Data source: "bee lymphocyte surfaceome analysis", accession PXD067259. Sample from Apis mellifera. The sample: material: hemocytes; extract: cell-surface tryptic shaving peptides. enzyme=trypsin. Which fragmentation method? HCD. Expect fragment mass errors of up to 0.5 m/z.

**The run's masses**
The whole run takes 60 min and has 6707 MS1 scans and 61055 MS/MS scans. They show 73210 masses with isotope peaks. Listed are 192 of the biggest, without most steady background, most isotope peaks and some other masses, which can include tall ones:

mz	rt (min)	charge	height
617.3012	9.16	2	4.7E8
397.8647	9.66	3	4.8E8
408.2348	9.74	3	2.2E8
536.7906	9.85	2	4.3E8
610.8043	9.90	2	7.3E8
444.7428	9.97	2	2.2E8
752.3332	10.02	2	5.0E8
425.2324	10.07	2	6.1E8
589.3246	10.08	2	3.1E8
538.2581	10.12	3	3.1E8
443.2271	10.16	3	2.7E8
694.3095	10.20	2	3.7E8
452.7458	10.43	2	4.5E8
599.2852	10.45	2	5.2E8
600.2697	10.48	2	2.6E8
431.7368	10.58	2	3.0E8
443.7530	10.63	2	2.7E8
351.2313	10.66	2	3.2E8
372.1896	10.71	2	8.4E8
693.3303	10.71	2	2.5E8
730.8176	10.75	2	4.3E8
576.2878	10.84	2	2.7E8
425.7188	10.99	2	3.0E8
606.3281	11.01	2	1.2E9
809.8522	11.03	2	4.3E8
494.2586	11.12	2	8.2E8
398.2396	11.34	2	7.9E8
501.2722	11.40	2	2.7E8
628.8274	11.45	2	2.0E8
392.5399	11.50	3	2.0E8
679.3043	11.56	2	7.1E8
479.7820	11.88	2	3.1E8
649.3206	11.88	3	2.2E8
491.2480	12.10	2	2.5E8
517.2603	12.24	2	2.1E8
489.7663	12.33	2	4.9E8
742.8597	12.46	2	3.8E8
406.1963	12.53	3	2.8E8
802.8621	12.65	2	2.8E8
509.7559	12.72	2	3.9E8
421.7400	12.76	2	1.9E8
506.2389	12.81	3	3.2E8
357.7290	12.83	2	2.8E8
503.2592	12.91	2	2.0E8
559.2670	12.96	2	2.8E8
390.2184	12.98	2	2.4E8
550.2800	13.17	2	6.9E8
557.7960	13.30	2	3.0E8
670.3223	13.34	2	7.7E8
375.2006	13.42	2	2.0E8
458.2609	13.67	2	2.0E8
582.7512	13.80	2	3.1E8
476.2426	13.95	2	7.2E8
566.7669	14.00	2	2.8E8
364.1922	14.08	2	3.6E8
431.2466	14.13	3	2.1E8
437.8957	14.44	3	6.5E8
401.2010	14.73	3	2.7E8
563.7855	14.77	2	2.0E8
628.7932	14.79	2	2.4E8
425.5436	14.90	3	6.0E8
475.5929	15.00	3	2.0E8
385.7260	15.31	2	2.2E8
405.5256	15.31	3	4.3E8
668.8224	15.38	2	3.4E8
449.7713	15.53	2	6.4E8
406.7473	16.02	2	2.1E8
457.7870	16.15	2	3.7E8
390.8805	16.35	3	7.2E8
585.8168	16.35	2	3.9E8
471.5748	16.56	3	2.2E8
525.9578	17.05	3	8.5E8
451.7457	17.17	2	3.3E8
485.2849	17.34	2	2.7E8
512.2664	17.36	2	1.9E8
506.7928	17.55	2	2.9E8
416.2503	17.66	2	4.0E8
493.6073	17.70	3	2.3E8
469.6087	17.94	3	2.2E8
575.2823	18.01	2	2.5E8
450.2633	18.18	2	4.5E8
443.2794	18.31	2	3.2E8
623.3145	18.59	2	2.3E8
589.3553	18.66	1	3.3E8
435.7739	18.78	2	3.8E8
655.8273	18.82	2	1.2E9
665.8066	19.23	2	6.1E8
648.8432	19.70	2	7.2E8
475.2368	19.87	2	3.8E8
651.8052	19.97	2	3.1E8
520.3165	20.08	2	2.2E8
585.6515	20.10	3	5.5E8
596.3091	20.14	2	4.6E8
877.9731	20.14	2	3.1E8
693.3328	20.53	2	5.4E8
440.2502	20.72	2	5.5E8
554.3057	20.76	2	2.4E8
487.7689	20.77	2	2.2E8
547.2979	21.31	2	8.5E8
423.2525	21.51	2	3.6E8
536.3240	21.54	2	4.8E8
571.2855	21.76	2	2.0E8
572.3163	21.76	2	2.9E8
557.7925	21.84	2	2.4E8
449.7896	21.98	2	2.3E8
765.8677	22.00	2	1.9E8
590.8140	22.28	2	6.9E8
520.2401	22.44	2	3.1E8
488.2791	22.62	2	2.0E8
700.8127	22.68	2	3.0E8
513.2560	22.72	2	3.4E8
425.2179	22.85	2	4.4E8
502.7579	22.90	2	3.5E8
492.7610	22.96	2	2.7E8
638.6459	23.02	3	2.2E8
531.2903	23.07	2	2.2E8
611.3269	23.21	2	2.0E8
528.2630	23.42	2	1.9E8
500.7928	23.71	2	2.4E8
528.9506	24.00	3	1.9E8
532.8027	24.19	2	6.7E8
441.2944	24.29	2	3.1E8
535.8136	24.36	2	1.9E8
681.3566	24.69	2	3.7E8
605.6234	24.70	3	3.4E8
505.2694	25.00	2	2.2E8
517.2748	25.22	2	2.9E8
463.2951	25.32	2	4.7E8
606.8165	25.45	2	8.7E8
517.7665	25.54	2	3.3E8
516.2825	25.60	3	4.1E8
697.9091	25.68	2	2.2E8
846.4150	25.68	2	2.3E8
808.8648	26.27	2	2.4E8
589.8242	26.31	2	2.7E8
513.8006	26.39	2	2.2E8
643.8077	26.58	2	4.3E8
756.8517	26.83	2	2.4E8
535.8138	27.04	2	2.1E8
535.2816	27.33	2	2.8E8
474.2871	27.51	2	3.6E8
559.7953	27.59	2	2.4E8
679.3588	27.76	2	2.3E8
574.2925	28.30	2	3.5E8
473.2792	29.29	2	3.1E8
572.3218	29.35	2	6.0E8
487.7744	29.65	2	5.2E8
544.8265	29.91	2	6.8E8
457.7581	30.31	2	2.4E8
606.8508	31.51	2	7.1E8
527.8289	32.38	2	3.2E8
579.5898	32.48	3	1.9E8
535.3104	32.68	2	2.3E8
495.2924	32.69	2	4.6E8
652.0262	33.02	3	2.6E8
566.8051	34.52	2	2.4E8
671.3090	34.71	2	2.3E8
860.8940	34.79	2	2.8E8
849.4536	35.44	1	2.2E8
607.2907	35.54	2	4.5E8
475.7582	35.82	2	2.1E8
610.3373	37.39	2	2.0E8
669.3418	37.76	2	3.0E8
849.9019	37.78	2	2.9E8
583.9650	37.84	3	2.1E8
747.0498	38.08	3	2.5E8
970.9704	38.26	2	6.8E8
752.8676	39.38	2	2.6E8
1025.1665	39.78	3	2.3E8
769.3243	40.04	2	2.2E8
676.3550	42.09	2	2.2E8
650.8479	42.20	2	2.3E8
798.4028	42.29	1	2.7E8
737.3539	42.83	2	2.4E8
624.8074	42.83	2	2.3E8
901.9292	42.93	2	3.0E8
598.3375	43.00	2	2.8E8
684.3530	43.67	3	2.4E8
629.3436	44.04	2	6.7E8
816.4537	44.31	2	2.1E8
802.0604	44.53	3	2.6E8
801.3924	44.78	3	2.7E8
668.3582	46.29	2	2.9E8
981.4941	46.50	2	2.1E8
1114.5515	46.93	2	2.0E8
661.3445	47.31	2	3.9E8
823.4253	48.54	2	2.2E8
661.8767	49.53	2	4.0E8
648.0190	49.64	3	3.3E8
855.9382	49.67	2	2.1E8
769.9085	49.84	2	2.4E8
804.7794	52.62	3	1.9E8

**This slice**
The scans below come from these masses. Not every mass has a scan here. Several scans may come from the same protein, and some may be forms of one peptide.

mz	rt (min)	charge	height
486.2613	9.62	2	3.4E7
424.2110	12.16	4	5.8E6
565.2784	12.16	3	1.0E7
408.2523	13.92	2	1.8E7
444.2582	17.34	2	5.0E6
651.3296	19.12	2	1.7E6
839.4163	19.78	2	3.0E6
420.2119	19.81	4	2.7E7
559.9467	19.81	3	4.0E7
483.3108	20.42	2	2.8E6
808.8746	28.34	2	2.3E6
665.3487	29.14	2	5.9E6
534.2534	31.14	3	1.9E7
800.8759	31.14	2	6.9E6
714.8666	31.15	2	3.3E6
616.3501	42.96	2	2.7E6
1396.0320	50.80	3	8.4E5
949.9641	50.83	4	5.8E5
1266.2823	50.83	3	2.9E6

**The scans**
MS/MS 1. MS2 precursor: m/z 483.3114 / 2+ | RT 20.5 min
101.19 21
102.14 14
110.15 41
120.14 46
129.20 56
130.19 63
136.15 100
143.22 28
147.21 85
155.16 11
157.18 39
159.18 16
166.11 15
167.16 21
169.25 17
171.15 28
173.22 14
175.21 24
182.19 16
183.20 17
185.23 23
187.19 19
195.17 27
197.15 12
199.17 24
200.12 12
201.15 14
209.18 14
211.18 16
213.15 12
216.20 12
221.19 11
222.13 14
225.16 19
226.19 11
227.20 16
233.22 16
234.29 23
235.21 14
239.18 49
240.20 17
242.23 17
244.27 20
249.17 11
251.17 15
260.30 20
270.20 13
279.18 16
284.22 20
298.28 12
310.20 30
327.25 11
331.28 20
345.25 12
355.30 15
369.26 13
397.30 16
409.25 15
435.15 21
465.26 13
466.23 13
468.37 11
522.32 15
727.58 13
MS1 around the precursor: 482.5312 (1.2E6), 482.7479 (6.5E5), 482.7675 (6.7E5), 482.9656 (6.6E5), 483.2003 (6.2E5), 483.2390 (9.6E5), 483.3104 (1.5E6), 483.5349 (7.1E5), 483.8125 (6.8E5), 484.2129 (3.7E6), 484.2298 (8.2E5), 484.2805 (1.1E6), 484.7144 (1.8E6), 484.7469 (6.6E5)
Peak labels:
147.21 → y1
260.30 → y2
331.28 → y3
727.58 → y7
239.18 → b2
310.20 → b3
409.25 → b4
522.32 → b5
129.20 → y1-H2O
130.19 → y1-NH3
242.23 → y2-H2O
221.19 → b2-H2O
211.18 → a2
110.15 → immonium H
Assignment: THAVLIALK
Match probability: 0.99

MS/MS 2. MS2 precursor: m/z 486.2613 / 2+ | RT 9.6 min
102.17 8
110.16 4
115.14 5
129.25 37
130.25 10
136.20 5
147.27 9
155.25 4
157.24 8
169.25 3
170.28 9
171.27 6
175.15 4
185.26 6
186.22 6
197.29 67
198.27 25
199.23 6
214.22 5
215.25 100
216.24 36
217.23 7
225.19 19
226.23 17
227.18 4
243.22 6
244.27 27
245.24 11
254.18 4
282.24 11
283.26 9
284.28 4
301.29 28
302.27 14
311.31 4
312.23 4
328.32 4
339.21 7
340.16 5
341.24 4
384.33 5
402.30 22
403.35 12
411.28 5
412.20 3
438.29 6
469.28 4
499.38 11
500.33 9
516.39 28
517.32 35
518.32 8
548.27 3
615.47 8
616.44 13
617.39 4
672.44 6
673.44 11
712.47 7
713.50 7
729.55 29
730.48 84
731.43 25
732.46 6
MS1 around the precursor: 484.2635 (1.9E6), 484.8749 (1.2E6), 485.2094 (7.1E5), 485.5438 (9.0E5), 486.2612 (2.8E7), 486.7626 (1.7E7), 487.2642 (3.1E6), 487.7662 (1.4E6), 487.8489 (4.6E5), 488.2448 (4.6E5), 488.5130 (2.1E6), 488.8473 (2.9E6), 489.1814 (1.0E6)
Peak labels:
147.27 → y1
244.27 → y2
301.29 → y3
402.30 → y4
516.39 → y5
615.47 → y6
672.44 → y7
729.55 → y8
243.22 → b2
129.25 → y1-H2O
384.33 → y4-H2O
499.38 → y5-NH3
712.47 → y8-NH3
225.19 → b2-H2O
282.24 → b3-H2O
339.21 → b4-H2O
438.29 → b5-H2O
102.17 → a1
215.25 → a2
Assignment: EIGGVNTGPK
Match probability: 0.99

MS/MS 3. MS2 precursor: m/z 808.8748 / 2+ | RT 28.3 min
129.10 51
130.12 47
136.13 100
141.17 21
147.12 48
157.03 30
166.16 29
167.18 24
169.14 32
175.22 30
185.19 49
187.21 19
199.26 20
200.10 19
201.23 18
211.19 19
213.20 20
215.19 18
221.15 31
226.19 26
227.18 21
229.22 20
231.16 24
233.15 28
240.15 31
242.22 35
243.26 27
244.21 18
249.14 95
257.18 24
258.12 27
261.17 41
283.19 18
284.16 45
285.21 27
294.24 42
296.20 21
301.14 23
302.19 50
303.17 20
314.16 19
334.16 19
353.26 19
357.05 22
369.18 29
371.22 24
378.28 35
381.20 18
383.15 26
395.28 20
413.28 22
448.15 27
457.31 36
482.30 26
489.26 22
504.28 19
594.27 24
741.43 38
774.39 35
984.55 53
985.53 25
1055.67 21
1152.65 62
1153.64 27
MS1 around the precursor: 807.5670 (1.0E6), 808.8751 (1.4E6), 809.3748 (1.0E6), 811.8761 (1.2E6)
Peak labels:
147.12 → y1
294.24 → y2
457.31 → y3
594.27 → y4
741.43 → y5
249.14 → b2
378.28 → b3
129.10 → y1-H2O
231.16 → b2-H2O
489.26 → b4-NH3
221.15 → a2
136.13 → immonium Y
Assignment: M[Oxidation]TEQELQFHYFK
Match probability: 0.99

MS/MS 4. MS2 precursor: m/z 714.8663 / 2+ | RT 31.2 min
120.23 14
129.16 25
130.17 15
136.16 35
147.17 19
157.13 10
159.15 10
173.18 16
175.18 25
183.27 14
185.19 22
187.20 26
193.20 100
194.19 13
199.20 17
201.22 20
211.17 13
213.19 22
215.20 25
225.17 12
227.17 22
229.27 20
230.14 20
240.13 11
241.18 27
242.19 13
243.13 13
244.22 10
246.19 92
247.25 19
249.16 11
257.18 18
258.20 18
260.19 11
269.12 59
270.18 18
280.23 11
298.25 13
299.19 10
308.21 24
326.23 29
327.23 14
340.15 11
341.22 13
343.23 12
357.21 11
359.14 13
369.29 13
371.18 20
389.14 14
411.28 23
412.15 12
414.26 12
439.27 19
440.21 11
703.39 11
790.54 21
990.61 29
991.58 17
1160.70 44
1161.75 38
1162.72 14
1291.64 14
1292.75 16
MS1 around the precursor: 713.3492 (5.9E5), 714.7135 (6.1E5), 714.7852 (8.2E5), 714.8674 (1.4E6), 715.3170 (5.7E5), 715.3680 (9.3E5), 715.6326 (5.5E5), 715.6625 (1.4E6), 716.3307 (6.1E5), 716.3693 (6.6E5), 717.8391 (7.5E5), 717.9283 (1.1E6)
Peak labels:
175.18 → y1
246.19 → y2
703.39 → y7
790.54 → y8
990.61 → y10
1160.70 → y12
1291.64 → y13
269.12 → b2
326.23 → b3
439.27 → b4
157.13 → y1-H2O
414.26 → y4-H2O
308.21 → b3-H2O
241.18 → a2
298.25 → a3
411.28 → a4
343.23 → y3-H2O or y7-H2O 2+
991.58 → y10 iso1
1161.75 → y12 iso1
Assignment: HMGISISGLTADAR
Match probability: 0.99

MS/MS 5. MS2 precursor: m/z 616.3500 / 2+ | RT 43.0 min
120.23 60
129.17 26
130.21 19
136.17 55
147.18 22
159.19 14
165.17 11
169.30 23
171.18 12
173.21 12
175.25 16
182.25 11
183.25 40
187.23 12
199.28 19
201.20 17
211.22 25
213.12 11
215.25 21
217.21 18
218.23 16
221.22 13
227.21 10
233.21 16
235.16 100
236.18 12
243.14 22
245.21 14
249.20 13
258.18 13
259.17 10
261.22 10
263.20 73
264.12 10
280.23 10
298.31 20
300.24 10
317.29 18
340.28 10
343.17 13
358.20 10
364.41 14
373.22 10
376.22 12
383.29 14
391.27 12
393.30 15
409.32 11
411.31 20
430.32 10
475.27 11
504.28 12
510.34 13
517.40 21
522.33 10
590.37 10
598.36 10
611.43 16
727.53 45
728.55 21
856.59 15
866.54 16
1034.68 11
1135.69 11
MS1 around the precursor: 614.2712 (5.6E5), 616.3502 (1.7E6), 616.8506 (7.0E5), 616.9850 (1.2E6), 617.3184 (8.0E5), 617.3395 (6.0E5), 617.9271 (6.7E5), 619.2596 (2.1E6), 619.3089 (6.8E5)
Peak labels:
147.18 → y1
218.23 → y2
317.29 → y3
430.32 → y4
517.40 → y5
727.53 → y7
364.41 → y7 2+
856.59 → y8
263.20 → b2
376.22 → b3
129.17 → y1-H2O
201.20 → y2-NH3
300.24 → y3-NH3
245.21 → b2-H2O
358.20 → b3-H2O
235.16 → a2
120.23 → immonium F
728.55 → y7 iso1
Assignment: DFIEPISIVAK
Match probability: 0.99

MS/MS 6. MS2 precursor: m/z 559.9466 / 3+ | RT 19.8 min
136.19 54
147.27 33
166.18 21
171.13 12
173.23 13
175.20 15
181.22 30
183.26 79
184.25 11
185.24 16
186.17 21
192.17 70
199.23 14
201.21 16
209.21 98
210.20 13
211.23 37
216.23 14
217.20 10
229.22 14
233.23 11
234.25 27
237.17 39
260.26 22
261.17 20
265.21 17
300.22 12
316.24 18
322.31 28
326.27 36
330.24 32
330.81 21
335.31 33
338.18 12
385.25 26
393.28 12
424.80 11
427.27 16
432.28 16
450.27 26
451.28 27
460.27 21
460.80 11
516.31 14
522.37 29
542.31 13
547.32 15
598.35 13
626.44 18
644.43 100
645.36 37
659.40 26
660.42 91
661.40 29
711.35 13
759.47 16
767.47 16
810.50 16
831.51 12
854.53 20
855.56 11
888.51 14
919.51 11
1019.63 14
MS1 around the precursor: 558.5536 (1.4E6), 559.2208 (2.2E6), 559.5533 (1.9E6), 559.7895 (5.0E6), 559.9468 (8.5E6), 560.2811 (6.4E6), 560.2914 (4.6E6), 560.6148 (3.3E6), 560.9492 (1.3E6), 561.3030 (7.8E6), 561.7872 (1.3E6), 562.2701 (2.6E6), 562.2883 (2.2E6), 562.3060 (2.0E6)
Peak labels:
147.27 → y1
234.25 → y2
335.31 → y3
450.27 → y4
660.42 → y6
759.47 → y7
888.51 → y8
1019.63 → y9
209.21 → b2
322.31 → b3
393.28 → b4
522.37 → b5
659.40 → b6
330.24 → b6 2+
919.51 → b8
460.27 → b8 2+
216.23 → y2-H2O
432.28 → y4-H2O
451.28 → b8-H2O 2+
181.22 → a2
661.40 → y6 iso1
Assignment: AHIAEHMEVPIDTSK
Match probability: 0.99

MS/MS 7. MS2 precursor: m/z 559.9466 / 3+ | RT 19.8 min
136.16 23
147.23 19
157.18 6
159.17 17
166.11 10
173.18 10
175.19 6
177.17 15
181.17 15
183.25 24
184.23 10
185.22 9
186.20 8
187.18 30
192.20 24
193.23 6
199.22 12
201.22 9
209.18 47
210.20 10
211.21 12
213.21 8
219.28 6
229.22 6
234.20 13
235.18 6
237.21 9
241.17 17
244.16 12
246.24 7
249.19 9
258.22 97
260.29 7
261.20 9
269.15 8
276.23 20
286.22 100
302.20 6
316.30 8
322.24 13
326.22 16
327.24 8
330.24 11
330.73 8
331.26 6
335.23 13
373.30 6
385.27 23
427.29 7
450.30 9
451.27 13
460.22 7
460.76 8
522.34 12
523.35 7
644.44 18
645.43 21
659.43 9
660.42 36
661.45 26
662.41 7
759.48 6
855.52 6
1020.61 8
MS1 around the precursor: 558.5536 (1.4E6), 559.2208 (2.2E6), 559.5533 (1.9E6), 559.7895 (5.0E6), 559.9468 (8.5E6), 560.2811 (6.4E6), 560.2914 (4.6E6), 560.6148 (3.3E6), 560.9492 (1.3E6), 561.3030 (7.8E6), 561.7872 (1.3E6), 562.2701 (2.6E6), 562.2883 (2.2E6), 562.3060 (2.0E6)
The same precursor as scan 6 and at about the same time. Shared peaks include scan 6's b6 2+, b8 2+, y1, y2, y3, y4, y6 and y7.
Peak labels:
147.23 → y1
234.20 → y2
335.23 → y3
450.30 → y4
660.42 → y6
759.48 → y7
209.18 → b2
322.24 → b3
522.34 → b5
659.43 → b6
330.24 → b6 2+
460.22 → b8 2+
451.27 → b8-H2O 2+
181.17 → a2
Assignment: AHIAEHMEVPIDTSK
Match probability: 0.99

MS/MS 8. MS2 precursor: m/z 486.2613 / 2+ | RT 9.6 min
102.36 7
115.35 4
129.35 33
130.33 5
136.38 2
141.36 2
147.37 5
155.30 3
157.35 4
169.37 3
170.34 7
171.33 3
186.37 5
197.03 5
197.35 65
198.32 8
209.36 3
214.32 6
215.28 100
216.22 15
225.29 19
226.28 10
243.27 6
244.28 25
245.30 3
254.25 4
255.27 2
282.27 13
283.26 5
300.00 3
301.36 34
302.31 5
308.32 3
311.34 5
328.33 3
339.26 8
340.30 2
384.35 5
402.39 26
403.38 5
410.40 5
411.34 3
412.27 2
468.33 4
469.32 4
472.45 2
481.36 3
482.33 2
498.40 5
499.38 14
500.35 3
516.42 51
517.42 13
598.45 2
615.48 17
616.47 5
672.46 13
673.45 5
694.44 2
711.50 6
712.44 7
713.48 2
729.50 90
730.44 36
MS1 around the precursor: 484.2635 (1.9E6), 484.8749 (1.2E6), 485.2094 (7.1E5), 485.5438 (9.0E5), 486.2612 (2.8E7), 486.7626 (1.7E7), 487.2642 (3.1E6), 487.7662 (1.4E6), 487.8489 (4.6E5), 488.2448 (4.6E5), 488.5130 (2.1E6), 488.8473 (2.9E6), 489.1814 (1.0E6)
Same precursor as scan 2 and at about the same time. Shared peaks include scan 2's y1, y2, y3, y4, y5, y6, y7 and y8.
Peak labels:
147.37 → y1
244.28 → y2
301.36 → y3
402.39 → y4
516.42 → y5
615.48 → y6
672.46 → y7
729.50 → y8
243.27 → b2
129.35 → y1-H2O
384.35 → y4-H2O
498.40 → y5-H2O
499.38 → y5-NH3
598.45 → y6-NH3
712.44 → y8-NH3
225.29 → b2-H2O
282.27 → b3-H2O
339.26 → b4-H2O
215.28 → a2
403.38 → y4 iso1
500.35 → y5-NH3 iso1
517.42 → y5 iso1
616.47 → y6 iso1
673.45 → y7 iso1
713.48 → y8-NH3 iso1
730.44 → y8 iso1
Assignment: EIGGVNTGPK
Match probability: 0.99

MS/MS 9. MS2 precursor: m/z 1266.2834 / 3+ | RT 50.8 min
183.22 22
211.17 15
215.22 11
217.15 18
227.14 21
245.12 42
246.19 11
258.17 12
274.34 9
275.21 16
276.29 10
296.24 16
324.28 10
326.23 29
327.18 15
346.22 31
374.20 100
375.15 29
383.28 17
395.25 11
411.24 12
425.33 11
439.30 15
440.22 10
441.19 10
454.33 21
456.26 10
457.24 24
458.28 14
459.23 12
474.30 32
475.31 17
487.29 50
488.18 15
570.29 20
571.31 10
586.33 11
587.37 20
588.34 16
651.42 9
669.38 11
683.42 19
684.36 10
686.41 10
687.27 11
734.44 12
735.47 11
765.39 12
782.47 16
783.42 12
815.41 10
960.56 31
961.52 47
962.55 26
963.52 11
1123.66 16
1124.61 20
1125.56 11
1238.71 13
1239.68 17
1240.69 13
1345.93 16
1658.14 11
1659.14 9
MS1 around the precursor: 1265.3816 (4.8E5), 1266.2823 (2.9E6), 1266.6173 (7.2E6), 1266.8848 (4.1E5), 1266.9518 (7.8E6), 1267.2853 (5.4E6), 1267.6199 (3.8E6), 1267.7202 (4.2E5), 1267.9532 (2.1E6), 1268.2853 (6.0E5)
Peak labels:
275.21 → y2
346.22 → y3
474.30 → y4
587.37 → y5
734.44 → y6
960.56 → y8
1123.66 → y9
245.12 → b2
374.20 → b3
487.29 → b4
586.33 → b5
687.27 → b6
258.17 → y2-NH3
456.26 → y4-H2O
227.14 → b2-H2O
669.38 → b6-H2O
782.47 → b7-H2O
217.15 → a2
457.24 → y4-NH3 or b8 2+
1238.71 → b11 or y10
375.15 → b3 iso1
488.18 → b4 iso1
Assignment: DEELVTLIDPILSLDDTNNDGYIDYPEFIQAQK
Match probability: 0.90

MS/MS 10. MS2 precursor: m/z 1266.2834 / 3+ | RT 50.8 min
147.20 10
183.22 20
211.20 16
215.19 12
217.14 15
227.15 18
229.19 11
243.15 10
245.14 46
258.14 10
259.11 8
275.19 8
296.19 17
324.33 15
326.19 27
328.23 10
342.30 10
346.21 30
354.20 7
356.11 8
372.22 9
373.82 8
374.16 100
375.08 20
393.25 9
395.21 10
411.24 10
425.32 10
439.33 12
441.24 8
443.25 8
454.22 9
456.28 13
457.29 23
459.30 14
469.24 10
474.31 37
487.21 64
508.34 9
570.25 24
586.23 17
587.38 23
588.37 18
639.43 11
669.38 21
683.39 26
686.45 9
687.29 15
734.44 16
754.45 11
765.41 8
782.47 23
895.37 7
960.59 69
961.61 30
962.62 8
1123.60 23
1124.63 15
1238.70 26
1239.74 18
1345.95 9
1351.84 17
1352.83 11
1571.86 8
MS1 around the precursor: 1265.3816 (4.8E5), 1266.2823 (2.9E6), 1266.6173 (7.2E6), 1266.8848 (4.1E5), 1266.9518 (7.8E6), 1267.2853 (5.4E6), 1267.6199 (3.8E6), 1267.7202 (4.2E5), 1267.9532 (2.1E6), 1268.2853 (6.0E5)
Same precursor as scan 9 and at about the same time. Shared peaks include that scan's b6, y2, y3, y4, y5, y6, y8 and y9.
Peak labels:
147.20 → y1
275.19 → y2
346.21 → y3
474.31 → y4
587.38 → y5
734.44 → y6
960.59 → y8
1123.60 → y9
1571.86 → y13
245.14 → b2
374.16 → b3
487.21 → b4
586.23 → b5
687.29 → b6
258.14 → y2-NH3
328.23 → y3-H2O
456.28 → y4-H2O
227.15 → b2-H2O
356.11 → b3-H2O
469.24 → b4-H2O
669.38 → b6-H2O
782.47 → b7-H2O
217.14 → a2
457.29 → y4-NH3 or b8 2+
1238.70 → b11 or y10
1351.84 → b12 or y11
375.08 → b3 iso1
961.61 → y8 iso1
1124.63 → y9 iso1
Assignment: DEELVTLIDPILSLDDTNNDGYIDYPEFIQAQK
Match probability: 0.99

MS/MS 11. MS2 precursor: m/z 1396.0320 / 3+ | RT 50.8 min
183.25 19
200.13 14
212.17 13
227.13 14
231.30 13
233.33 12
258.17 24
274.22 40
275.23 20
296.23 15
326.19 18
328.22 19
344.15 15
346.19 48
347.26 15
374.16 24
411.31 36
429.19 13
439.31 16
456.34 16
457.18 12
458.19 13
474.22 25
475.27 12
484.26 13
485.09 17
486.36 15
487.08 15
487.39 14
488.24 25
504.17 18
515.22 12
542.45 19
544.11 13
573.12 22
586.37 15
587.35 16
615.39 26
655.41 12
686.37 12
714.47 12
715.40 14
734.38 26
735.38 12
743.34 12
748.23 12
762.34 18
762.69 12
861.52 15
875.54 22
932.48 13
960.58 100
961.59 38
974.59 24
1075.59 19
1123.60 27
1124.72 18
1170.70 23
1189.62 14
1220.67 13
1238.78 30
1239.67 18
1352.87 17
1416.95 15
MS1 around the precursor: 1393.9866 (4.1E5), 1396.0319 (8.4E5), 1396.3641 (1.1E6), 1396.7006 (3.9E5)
Peak labels:
275.23 → y2
346.19 → y3
474.22 → y4
587.35 → y5
960.58 → y8
1123.60 → y9
1238.78 → y10
504.17 → b4
762.34 → b6
875.54 → b7
974.59 → b8
1075.59 → b9
258.17 → y2-NH3
328.22 → y3-H2O
486.36 → b4-H2O
615.39 → b5-H2O
1170.70 → b10-H2O
734.38 → y6 or a6
961.59 → y8 iso1
1124.72 → y9 iso1
1239.67 → y10 iso1
Assignment: LFKDEELVTLIDPILSLDDTNNDGYIDYPEFIQAQK picked at isotope +1
Match probability: 0.85

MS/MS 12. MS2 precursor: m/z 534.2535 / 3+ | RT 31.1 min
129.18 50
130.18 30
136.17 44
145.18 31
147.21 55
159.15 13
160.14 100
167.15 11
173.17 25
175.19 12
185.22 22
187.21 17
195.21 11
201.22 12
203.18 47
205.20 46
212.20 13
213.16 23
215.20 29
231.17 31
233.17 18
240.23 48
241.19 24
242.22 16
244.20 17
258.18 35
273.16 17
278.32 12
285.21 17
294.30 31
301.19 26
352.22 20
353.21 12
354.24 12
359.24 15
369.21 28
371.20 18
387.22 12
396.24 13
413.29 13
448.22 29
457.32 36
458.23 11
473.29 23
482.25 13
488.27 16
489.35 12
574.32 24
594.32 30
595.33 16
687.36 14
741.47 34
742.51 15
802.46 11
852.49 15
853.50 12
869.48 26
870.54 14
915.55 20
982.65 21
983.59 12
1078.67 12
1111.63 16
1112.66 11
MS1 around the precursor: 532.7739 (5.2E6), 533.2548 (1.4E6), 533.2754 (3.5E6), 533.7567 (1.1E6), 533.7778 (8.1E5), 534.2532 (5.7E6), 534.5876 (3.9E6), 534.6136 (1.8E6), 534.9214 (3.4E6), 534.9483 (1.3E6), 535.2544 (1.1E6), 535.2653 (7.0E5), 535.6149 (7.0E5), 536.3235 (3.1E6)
Against scan 3, this peptide measures about 16.00 Da lighter. Shared peaks include that scan's y1, y2, y3, y4 and y5. Moved by the same mass: that scan's b2 to 233.17.
Peak labels:
147.21 → y1
294.30 → y2
457.32 → y3
594.32 → y4
741.47 → y5
869.48 → y6
982.65 → y7
1111.63 → y8
233.17 → b2
129.18 → y1-H2O
852.49 → y6-NH3
215.20 → b2-H2O
473.29 → b4-NH3
205.20 → a2
136.17 → immonium Y
458.23 → y3 iso1
742.51 → y5 iso1
870.54 → y6 iso1
983.59 → y7 iso1
1112.66 → y8 iso1
Assignment: MTEQELQFHYFK
Match probability: 0.99

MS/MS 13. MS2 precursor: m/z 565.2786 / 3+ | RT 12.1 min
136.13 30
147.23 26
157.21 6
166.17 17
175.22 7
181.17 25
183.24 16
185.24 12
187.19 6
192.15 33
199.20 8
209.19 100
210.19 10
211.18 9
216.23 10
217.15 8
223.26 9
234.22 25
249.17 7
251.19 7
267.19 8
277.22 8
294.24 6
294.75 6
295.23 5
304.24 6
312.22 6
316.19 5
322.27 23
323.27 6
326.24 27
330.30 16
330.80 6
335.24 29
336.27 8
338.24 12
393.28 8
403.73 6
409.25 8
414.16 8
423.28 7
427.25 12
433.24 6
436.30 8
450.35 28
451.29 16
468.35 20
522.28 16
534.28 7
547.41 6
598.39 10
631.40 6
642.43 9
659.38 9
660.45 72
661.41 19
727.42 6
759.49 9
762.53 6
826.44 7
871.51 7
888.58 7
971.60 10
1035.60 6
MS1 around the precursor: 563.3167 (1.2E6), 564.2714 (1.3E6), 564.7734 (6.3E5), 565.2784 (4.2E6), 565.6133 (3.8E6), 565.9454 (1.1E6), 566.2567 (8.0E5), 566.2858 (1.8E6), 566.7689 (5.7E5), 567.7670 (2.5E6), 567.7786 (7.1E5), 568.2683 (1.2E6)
Relative to scan 6, the neutral mass is about 16.00 Da heavier. The peaks in common include scan 6's b6 2+, y1, y2, y3, y4, y6, y7 and y8. Moved by the same mass, divided by the ion's charge: scan 6's b8 2+ to 468.35, y9 to 1035.60.
Peak labels:
147.23 → y1
234.22 → y2
335.24 → y3
450.35 → y4
660.45 → y6
759.49 → y7
888.58 → y8
1035.60 → y9
209.19 → b2
322.27 → b3
393.28 → b4
522.28 → b5
659.38 → b6
330.30 → b6 2+
403.73 → b7 2+
468.35 → b8 2+
216.23 → y2-H2O
433.24 → y4-NH3
871.51 → y8-NH3
304.24 → b3-H2O
181.17 → a2
294.24 → a3
631.40 → a6
642.43 → y6-H2O or y11-H2O 2+
661.41 → y6 iso1
Assignment: AHIAEHM[Oxidation]EVPIDTSK
Match probability: 0.99

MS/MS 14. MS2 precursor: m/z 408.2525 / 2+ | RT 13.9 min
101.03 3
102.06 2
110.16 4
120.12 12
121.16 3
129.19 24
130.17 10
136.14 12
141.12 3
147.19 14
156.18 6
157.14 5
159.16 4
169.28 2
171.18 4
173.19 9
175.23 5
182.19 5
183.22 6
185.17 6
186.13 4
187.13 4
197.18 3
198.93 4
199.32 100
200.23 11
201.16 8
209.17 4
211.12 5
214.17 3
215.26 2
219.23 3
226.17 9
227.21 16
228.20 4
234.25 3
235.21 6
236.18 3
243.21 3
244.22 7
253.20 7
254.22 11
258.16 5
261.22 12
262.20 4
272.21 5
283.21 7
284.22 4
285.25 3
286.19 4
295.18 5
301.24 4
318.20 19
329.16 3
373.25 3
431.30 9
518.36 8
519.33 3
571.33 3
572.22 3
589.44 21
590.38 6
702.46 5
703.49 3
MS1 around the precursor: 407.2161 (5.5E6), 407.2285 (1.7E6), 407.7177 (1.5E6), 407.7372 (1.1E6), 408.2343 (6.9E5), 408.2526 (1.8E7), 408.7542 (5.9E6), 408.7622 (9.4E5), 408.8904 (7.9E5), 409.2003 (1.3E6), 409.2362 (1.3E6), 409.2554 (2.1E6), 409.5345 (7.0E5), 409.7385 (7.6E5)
Peak labels:
147.19 → y1
261.22 → y2
318.20 → y3
431.30 → y4
518.36 → y5
589.44 → y6
702.46 → y7
227.21 → b2
129.19 → y1-H2O
243.21 → y2-H2O
244.22 → y2-NH3
301.24 → y3-NH3
571.33 → y6-H2O
209.17 → b2-H2O
199.32 → a2
519.33 → y5 iso1
590.38 → y6 iso1
703.49 → y7 iso1
Assignment: LLASLGNK
Match probability: 0.99

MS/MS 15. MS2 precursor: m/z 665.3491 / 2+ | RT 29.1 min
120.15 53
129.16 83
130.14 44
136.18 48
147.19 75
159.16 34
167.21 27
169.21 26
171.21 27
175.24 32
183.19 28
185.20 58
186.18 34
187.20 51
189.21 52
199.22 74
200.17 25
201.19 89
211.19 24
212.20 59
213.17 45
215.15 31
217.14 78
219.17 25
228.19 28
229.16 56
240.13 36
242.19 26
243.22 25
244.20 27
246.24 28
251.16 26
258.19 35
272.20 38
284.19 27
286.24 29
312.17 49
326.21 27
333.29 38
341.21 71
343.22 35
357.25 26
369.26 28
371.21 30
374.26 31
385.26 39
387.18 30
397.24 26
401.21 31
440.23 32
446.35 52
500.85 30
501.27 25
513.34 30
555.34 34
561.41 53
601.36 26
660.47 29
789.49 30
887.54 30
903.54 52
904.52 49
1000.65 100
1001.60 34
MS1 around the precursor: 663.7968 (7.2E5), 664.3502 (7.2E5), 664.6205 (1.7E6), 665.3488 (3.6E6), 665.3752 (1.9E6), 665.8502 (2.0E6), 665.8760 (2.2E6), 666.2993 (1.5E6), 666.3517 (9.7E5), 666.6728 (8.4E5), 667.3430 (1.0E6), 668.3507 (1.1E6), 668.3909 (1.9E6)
Peak labels:
147.19 → y1
246.24 → y2
333.29 → y3
446.35 → y4
561.41 → y5
660.47 → y6
789.49 → y7
903.54 → y8
1000.65 → y9
500.85 → y9 2+
217.14 → b2
129.16 → y1-H2O
228.19 → y2-H2O
312.17 → b3-H2O
189.21 → a2
1001.60 → y9 iso1
Assignment: DTLPNEVDLSVK
Match probability: 0.99

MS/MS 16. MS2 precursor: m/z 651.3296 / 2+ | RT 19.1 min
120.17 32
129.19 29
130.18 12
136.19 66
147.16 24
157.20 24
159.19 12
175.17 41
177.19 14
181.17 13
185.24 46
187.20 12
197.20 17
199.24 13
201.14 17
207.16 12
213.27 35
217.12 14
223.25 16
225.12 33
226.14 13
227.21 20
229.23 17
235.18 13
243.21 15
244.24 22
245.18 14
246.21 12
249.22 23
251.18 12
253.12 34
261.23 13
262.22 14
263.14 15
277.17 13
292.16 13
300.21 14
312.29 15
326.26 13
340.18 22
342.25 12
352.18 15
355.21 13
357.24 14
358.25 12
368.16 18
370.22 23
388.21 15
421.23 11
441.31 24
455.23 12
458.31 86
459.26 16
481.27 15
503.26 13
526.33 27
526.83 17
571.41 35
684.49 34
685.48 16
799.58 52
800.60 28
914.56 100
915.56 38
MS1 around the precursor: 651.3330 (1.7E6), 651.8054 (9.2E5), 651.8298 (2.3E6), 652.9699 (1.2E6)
Peak labels:
175.17 → y1
262.22 → y2
458.31 → y4
571.41 → y5
684.49 → y6
799.58 → y7
914.56 → y8
526.33 → y9 2+
251.18 → b2
388.21 → b3
503.26 → b4
157.20 → y1-H2O
441.31 → y4-NH3
370.22 → b3-H2O
223.25 → a2
459.26 → y4 iso1
685.48 → y6 iso1
800.60 → y7 iso1
915.56 → y8 iso1
Assignment: YSHDDLLPVSR
Match probability: 0.95

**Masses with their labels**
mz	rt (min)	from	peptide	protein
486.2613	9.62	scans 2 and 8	EIGGVNTGPK	Multiple coagulation factor deficiency protein 2 homolog (A0A7M7GVH6)
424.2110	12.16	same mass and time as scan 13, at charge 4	AHIAEHM[Oxidation]EVPIDTSK	Multiple coagulation factor deficiency protein 2 homolog (A0A7M7GVH6)
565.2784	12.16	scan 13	AHIAEHM[Oxidation]EVPIDTSK	Multiple coagulation factor deficiency protein 2 homolog (A0A7M7GVH6)
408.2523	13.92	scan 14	LLASLGNK	Proteasome subunit alpha type (A0A7M7IKN3)
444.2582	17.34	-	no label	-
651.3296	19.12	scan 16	YSHDDLLPVSR	Proteasome subunit alpha type (A0A7M7IKN3)
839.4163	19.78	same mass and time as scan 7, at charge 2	AHIAEHMEVPIDTSK	Multiple coagulation factor deficiency protein 2 homolog (A0A7M7GVH6)
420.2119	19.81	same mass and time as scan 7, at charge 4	AHIAEHMEVPIDTSK	Multiple coagulation factor deficiency protein 2 homolog (A0A7M7GVH6)
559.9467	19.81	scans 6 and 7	AHIAEHMEVPIDTSK	Multiple coagulation factor deficiency protein 2 homolog (A0A7M7GVH6)
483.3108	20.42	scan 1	THAVLIALK	Proteasome subunit alpha type (A0A7M7IKN3)
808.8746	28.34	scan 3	M[Oxidation]TEQELQFHYFK	Multiple coagulation factor deficiency protein 2 homolog (A0A7M7GVH6)
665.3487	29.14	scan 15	DTLPNEVDLSVK	Proteasome subunit alpha type (A0A7M7IKN3)
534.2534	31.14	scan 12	MTEQELQFHYFK	Multiple coagulation factor deficiency protein 2 homolog (A0A7M7GVH6)
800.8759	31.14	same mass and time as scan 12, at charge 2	MTEQELQFHYFK	Multiple coagulation factor deficiency protein 2 homolog (A0A7M7GVH6)
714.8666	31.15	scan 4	HMGISISGLTADAR	Proteasome subunit alpha type (A0A7M7IKN3)
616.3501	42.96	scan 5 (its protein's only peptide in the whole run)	DFIEPISIVAK	Integrin alpha-8 (A0A7M7MWT1) (rests on one peptide)
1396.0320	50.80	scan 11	LFKDEELVTLIDPILSLDDTNNDGYIDYPEFIQAQK picked at isotope +1	Multiple coagulation factor deficiency protein 2 homolog (A0A7M7GVH6)
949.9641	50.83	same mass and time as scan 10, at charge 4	DEELVTLIDPILSLDDTNNDGYIDYPEFIQAQK	Multiple coagulation factor deficiency protein 2 homolog (A0A7M7GVH6)
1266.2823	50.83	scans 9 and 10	DEELVTLIDPILSLDDTNNDGYIDYPEFIQAQK	Multiple coagulation factor deficiency protein 2 homolog (A0A7M7GVH6)

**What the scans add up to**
- Scans 1, 4, 14, 15 and 16: 5 peptides of Proteasome subunit alpha type (552654, A0A7M7IKN3). These scans cover residues 42-50, 69-82, 97-115 and 197-208 of its 276 residues.
- Scans 2, 3, 6, 7, 8, 9, 10, 11, 12 and 13: 5 peptides of Multiple coagulation factor deficiency protein 2 homolog (409790, A0A7M7GVH6). These scans cover residues 103-129 and 158-203 of its 211 residues.